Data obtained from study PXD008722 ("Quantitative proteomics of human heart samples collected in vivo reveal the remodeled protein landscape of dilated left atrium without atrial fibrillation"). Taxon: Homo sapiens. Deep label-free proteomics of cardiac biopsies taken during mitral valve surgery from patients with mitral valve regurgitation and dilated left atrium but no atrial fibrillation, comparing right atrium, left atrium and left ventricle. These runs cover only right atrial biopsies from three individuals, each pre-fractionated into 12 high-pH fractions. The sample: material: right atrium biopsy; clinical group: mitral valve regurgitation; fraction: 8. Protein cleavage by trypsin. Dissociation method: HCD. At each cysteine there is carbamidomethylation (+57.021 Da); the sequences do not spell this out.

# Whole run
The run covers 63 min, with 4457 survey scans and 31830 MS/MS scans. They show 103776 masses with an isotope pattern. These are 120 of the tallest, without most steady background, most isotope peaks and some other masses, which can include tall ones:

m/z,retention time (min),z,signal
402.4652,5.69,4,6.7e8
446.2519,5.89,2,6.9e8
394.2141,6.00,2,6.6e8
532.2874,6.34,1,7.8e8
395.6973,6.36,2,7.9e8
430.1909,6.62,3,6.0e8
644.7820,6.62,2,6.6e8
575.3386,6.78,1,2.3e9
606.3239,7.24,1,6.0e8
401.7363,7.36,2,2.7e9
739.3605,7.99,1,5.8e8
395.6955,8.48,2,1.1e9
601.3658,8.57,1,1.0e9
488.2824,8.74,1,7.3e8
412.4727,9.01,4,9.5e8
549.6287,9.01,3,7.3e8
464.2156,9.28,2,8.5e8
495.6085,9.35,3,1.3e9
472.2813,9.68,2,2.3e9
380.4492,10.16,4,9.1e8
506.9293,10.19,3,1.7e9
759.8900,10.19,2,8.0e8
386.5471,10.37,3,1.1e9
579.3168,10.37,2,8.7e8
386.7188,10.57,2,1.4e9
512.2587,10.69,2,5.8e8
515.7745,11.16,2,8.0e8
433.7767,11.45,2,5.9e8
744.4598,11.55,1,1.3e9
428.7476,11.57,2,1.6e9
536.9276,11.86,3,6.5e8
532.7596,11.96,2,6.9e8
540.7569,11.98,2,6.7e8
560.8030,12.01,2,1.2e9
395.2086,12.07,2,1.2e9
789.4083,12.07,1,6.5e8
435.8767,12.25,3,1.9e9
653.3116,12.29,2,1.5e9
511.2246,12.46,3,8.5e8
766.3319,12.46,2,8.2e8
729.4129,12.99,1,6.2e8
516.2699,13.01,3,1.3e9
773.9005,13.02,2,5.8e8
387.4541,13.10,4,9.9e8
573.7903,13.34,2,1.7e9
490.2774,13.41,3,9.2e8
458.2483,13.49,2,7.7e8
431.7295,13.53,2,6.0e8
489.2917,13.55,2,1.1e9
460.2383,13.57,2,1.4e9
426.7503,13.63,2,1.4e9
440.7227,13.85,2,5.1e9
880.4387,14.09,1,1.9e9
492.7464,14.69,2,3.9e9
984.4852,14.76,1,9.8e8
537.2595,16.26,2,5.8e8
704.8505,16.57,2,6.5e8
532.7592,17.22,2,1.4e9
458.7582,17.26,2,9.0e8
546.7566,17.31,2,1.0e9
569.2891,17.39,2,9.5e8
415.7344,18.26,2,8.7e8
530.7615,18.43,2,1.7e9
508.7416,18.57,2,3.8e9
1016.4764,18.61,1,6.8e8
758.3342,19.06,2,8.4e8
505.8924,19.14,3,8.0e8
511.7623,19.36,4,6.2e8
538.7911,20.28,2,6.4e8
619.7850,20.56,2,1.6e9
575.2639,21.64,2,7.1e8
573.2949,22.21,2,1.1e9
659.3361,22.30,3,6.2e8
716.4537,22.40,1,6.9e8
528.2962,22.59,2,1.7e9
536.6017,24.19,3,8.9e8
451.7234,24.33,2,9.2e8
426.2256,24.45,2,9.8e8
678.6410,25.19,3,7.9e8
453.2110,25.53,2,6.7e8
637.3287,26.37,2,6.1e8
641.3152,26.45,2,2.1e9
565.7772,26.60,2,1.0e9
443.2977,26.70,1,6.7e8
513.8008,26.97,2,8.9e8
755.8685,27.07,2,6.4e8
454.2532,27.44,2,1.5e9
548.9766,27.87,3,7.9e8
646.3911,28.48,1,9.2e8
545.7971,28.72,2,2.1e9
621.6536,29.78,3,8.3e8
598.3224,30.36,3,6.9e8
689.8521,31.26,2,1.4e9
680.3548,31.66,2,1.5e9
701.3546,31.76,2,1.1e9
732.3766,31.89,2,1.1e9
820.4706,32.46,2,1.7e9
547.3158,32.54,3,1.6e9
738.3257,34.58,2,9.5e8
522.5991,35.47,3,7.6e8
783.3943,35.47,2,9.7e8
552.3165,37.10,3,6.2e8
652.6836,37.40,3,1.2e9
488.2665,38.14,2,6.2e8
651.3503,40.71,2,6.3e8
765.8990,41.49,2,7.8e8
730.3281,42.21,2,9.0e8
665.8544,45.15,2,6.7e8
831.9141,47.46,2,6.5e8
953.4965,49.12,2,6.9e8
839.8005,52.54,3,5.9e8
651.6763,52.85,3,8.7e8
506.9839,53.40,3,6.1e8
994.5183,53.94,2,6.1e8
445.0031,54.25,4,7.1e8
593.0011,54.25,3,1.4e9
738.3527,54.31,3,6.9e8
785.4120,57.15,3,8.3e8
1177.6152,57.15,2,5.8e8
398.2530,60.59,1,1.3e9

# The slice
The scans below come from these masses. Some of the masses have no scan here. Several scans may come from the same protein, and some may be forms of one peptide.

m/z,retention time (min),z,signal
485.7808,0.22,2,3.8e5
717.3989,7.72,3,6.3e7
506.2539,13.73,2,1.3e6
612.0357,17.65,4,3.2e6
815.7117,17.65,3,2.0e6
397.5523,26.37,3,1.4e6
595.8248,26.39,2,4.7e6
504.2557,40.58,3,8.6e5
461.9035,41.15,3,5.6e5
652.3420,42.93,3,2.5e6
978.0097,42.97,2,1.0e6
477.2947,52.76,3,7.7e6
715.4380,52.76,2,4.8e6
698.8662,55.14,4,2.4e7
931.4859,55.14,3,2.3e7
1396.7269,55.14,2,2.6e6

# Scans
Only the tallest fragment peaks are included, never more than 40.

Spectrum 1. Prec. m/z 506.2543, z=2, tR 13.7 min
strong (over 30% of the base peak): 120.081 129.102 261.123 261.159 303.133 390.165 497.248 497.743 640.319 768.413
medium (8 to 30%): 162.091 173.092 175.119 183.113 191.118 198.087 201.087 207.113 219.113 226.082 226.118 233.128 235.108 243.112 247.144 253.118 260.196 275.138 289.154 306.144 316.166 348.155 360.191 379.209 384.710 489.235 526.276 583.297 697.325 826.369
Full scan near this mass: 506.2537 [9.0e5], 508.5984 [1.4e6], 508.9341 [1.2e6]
Proposed peptide: QDKGGFGFR - near certain
Source protein: Eukaryotic translation initiation factor 4H (EIF4H, Q15056)
Matched peaks:
175.119  y(1) +R
379.209  y(3) +GF
526.276  y(4) +F
583.297  y(5) +G
640.319  y(6) +G
768.413  y(7) +K
384.710  y(7)++
226.082  b(2)-H2O
235.108  b(5)-NH3++
497.248  precursor-H2O++
497.743  precursor-NH3++
120.081  immonium F

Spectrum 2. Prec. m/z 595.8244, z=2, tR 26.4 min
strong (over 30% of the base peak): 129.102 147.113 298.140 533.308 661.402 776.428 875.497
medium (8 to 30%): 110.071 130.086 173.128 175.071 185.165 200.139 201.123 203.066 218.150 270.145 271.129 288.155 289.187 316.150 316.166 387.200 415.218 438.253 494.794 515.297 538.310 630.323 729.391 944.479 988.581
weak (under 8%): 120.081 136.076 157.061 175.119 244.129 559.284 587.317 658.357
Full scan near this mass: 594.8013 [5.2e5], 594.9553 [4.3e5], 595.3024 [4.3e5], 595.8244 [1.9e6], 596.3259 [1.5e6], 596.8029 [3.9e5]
Proposed peptide: N[+0.9840]SLVDKPFAAK - near certain
Source protein: Four and a half LIM domains protein 2 (FHL2, Q14192)
Matched peaks:
147.113  y(1) +K
218.150  y(2) +A
289.187  y(3) +A
533.308  y(5) +PF
661.402  y(6) +K
776.428  y(7) +D
875.497  y(8) +V
438.253  y(8)++
988.581  y(9) +L
494.794  y(9)++
538.310  y(10)++ +S
203.066  b(2) +N[+0.9840]S
316.150  b(3) +L
415.218  b(4) +V
129.102  y(1)-H2O
130.086  y(1)-NH3
200.139  y(2)-H2O
201.123  y(2)-NH3
298.140  b(3)-H2O
175.071  a(2)
288.155  a(3)
244.129  int DK
316.166  int PFA
387.200  int PFAA
120.081  immonium F

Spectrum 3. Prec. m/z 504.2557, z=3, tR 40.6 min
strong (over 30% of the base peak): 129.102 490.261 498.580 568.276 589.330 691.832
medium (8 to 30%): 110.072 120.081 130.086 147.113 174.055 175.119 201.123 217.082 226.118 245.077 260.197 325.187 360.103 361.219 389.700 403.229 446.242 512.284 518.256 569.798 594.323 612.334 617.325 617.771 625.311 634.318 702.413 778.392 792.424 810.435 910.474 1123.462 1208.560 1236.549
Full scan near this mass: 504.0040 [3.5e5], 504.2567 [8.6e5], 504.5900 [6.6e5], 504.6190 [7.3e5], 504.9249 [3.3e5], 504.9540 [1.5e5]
Proposed peptide: KDEDLFREW[+31.9898]LK - very likely
Source protein: Barrier-to-autointegration factor (BANF1, O75531)
Matched peaks:
147.113  y(1) +K
260.197  y(2) +L
910.474  y(6)
512.284  y(7)++ +L
569.798  y(8)++ +D
634.318  y(9)++ +E
691.832  y(10)++ +D
129.102  y(1)-H2O
130.086  y(1)-NH3
625.311  y(9)-H2O++
226.118  b(2)-H2O
617.771  b(9)-NH3++
498.580  precursor-NH3+++
360.103  int DED
120.081  immonium F

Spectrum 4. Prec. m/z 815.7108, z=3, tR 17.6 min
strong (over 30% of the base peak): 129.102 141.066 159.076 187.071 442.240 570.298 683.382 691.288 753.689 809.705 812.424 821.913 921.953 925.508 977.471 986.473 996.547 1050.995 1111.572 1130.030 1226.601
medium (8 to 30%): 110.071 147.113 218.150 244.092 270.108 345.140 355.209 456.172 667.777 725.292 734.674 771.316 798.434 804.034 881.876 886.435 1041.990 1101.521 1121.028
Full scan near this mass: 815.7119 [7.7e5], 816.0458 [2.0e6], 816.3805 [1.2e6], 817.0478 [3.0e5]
Proposed peptide: GEGTEEAECKKDDALELQSHAK - near certain
Source protein: A-kinase anchor protein 12 (AKAP12, Q02952)
Matched peaks:
147.113  y(1) +K
218.150  y(2) +A
355.209  y(3) +H
442.240  y(4) +S
570.298  y(5) +Q
683.382  y(6) +L
812.424  y(7) +E
925.508  y(8) +L
996.547  y(9) +A
1111.572  y(10) +D
1226.601  y(11) +D
821.913  y(14)++ +CKK
886.435  y(15)++ +E
921.953  y(16)++ +A
986.473  y(17)++ +E
1050.995  y(18)++ +E
1101.521  y(19)++ +T
1130.030  y(20)++ +G
753.689  y(20)+++
187.071  b(2) +GE
244.092  b(3) +G
345.140  b(4) +T
667.777  b(12)++
725.292  b(13)++ +D
881.876  b(16)++ +ALE
129.102  y(1)-H2O
977.471  y(17)-H2O++
1041.990  y(18)-H2O++
1121.028  y(20)-H2O++
456.172  b(5)-H2O
159.076  a(2)
809.705  precursor-H2O+++
110.071  immonium H

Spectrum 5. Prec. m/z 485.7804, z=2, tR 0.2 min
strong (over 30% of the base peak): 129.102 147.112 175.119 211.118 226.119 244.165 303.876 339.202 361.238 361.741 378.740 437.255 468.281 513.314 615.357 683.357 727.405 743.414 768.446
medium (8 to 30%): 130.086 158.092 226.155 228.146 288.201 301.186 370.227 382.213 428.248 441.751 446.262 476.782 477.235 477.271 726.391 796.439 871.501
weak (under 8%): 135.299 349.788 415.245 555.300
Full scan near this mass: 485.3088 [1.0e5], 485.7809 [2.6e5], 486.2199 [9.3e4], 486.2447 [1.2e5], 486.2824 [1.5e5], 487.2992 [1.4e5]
Proposed peptide: ARQQAQIR - near certain
Source protein: Formin-binding protein 1 (FNBP1, Q96RU3)
Matched peaks:
175.119  y(1) +R
288.201  y(2) +I
615.357  y(5) +QAQ
743.414  y(6) +Q
228.146  b(2) +AR
555.300  b(5) +QQA
683.357  b(6) +Q
796.439  b(7) +I
158.092  y(1)-NH3
726.391  y(6)-NH3
441.751  y(7)-NH3++
211.118  b(2)-NH3
768.446  a(7)
477.271  precursor-NH3++

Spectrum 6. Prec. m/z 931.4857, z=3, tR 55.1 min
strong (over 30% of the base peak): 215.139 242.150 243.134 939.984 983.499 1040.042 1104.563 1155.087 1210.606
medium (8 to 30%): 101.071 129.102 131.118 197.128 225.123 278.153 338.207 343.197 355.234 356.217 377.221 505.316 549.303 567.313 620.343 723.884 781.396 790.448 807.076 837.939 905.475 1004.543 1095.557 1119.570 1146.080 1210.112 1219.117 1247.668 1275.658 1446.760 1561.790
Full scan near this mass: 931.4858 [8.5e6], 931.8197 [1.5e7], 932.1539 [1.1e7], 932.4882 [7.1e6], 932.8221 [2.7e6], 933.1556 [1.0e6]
Proposed peptide: ELLQTELSGFLDAQKDVDAVDKVMK - near certain
Source protein: Protein S100-A1 (S100A1, P23297)
Matched peaks:
278.153  y(2) +MK
377.221  y(3) +V
505.316  y(4) +K
620.343  y(5) +D
790.448  y(7) +AV
905.475  y(8) +D
1004.543  y(9) +V
1119.570  y(10) +D
1247.668  y(11) +K
1446.760  y(13) +AQ
723.884  y(13)++
1561.790  y(14) +D
781.396  y(14)++
837.939  y(15)++ +L
939.984  y(17)++ +GF
983.499  y(18)++ +S
1040.042  y(19)++ +L
1104.563  y(20)++ +E
1155.087  y(21)++ +T
1219.117  y(22)++ +Q
1275.658  y(23)++ +L
243.134  b(2) +EL
356.217  b(3) +L
129.102  y(1)-H2O
1095.557  y(20)-H2O++
1146.080  y(21)-H2O++
1210.112  y(22)-H2O++
1210.606  y(22)-NH3++
225.123  b(2)-H2O
338.207  b(3)-H2O
567.313  b(5)-H2O
215.139  a(2)
242.150  int LQ
343.197  int LQT
355.234  int LLQ
101.071  immonium Q

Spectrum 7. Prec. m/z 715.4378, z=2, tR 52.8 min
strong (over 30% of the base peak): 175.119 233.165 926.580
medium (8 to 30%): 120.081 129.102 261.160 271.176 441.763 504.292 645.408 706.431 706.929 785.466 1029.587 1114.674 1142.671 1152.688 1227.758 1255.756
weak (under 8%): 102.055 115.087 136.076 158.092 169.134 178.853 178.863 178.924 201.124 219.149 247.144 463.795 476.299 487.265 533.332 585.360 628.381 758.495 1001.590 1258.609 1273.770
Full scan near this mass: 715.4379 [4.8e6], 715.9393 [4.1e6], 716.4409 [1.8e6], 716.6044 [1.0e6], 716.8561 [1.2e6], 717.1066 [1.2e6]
Proposed peptide: FLSRPALPFILR - near certain
Source protein: E3 ubiquitin-protein ligase UBR4 (UBR4, Q5T4S7)
Matched peaks:
175.119  y(1) +R
645.408  y(5)
758.495  y(6) +L
926.580  y(8) +PA
463.795  y(8)++
585.360  y(10)++ +SR
261.160  b(2) +FL
504.292  b(4) +SR
785.466  b(7) +PAL
441.763  b(8)++ +P
1029.587  b(9) +F
1142.671  b(10) +I
1255.756  b(11) +L
628.381  b(11)++
158.092  y(1)-NH3
271.176  y(2)-NH3
533.332  y(9)-NH3++
1152.688  y(10)-NH3
487.265  b(4)-NH3
233.165  a(2)
476.299  a(4)
1001.590  a(9)
1114.674  a(10)
1227.758  a(11)
706.431  precursor-H2O++
706.929  precursor-NH3++
201.124  int LS
120.081  immonium F

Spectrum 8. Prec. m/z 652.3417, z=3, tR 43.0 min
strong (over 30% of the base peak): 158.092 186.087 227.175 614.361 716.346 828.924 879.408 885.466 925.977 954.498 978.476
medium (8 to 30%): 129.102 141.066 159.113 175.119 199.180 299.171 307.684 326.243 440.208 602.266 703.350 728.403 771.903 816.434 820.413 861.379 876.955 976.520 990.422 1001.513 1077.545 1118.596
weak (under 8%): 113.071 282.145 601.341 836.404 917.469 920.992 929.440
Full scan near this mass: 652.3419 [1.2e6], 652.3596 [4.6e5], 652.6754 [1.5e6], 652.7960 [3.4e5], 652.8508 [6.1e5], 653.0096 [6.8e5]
Proposed peptide: NALNGIRFDPENPQTLR - near certain
Source protein: RNA-binding protein with multiple splicing 2 (RBPMS2, Q6ZRY4)
Matched peaks:
175.119  y(1) +R
614.361  y(5)
307.684  y(5)++
728.403  y(6) +N
954.498  y(8) +PE
771.903  y(13)++
828.924  y(14)++ +N
885.466  y(15)++ +L
920.992  y(16)++ +A
186.087  b(2) +NA
299.171  b(3) +L
1001.513  b(9)
820.413  y(14)-NH3++
876.955  y(15)-NH3++
282.145  b(3)-NH3
158.092  a(2)

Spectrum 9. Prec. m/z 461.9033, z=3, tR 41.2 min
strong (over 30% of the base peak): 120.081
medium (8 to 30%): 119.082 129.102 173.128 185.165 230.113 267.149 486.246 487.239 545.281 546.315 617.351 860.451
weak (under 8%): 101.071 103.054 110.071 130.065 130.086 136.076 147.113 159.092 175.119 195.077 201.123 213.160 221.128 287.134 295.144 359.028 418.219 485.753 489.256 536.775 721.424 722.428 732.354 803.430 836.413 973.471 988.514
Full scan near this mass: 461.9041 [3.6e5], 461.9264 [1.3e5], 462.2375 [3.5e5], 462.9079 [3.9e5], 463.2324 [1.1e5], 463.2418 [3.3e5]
Proposed peptide: FFTQGWAGWRK - near certain
Source protein: A-kinase anchor protein 12 (AKAP12, Q02952)
Matched peaks:
147.113  y(1) +K
546.315  y(4) +GWR
617.351  y(5) +A
803.430  y(6) +W
860.451  y(7) +G
988.514  y(8) +Q
545.281  y(9)++ +T
295.144  b(2) +FF
129.102  y(1)-H2O
130.086  y(1)-NH3
486.246  y(8)-NH3++
536.775  y(9)-NH3++
267.149  a(2)
230.113  int TQ
287.134  int TQG
101.071  immonium Q
120.081  immonium F
159.092  immonium W

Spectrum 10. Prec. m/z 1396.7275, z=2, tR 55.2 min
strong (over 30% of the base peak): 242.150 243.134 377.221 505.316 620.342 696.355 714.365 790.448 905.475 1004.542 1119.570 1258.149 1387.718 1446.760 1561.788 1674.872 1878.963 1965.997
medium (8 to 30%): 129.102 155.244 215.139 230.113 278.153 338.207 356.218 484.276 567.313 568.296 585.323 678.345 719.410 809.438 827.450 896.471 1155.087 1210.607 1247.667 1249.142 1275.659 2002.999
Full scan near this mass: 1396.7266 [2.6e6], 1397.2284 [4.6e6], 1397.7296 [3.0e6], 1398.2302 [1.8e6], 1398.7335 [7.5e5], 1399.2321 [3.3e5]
The same neutral mass as scan 6, in a different charge state and at about the same time. Shared peaks include scan 6's y(8), y(9), y(10), y(11), y(13), y(14), y(21)++ and y(23)++.
Proposed peptide: ELLQTELSGFLDAQKDVDAVDKVMK - near certain
Source protein: Protein S100-A1 (S100A1, P23297)
Matched peaks:
278.153  y(2) +MK
377.221  y(3) +V
505.316  y(4) +K
620.342  y(5) +D
719.410  y(6) +V
790.448  y(7) +A
905.475  y(8) +D
1004.542  y(9) +V
1119.570  y(10) +D
1247.667  y(11) +K
1446.760  y(13) +AQ
1561.788  y(14) +D
1674.872  y(15) +L
1878.963  y(17) +GF
1965.997  y(18) +S
1155.087  y(21)++ +TEL
1275.659  y(23)++ +LQ
243.134  b(2) +EL
356.218  b(3) +L
484.276  b(4) +Q
585.323  b(5) +T
714.365  b(6) +E
827.450  b(7) +L
2002.999  b(18)
1258.149  b(23)++
129.102  y(1)-H2O
1210.607  y(22)-NH3++
338.207  b(3)-H2O
567.313  b(5)-H2O
568.296  b(5)-NH3
696.355  b(6)-H2O
809.438  b(7)-H2O
896.471  b(8)-H2O
1249.142  b(23)-H2O++
215.139  a(2)
1387.718  precursor-H2O++
230.113  int QT
242.150  int LQ

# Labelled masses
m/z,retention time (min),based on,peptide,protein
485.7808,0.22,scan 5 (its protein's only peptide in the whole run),ARQQAQIR,FNBP1 (rests on one peptide)
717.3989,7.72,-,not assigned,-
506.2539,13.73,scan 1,QDKGGFGFR,EIF4H
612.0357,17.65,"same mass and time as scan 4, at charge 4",GEGTEEAECKKDDALELQSHAK,AKAP12
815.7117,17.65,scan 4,GEGTEEAECKKDDALELQSHAK,AKAP12
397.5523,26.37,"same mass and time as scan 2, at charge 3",N[+0.9840]SLVDKPFAAK,FHL2
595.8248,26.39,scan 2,N[+0.9840]SLVDKPFAAK,FHL2
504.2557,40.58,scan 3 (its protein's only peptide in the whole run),KDEDLFREW[+31.9898]LK,BANF1 (rests on one peptide)
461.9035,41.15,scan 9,FFTQGWAGWRK,AKAP12
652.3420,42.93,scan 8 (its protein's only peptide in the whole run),NALNGIRFDPENPQTLR,RBPMS2 (rests on one peptide)
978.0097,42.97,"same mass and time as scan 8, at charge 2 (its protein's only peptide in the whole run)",NALNGIRFDPENPQTLR,RBPMS2 (rests on one peptide)
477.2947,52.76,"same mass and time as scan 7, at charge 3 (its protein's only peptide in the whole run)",FLSRPALPFILR,UBR4 (rests on one peptide)
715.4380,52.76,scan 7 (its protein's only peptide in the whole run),FLSRPALPFILR,UBR4 (rests on one peptide)
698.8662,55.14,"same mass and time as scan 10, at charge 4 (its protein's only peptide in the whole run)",ELLQTELSGFLDAQKDVDAVDKVMK,S100A1 (rests on one peptide)
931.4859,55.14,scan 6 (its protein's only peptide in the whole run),ELLQTELSGFLDAQKDVDAVDKVMK,S100A1 (rests on one peptide)
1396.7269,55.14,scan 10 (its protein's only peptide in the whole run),ELLQTELSGFLDAQKDVDAVDKVMK,S100A1 (rests on one peptide)

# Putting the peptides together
- Scans 4 and 9: 2 peptides of A-kinase anchor protein 12 (AKAP12, Q02952). These scans cover residues 299-309 and 1306-1327 of its 1782 residues.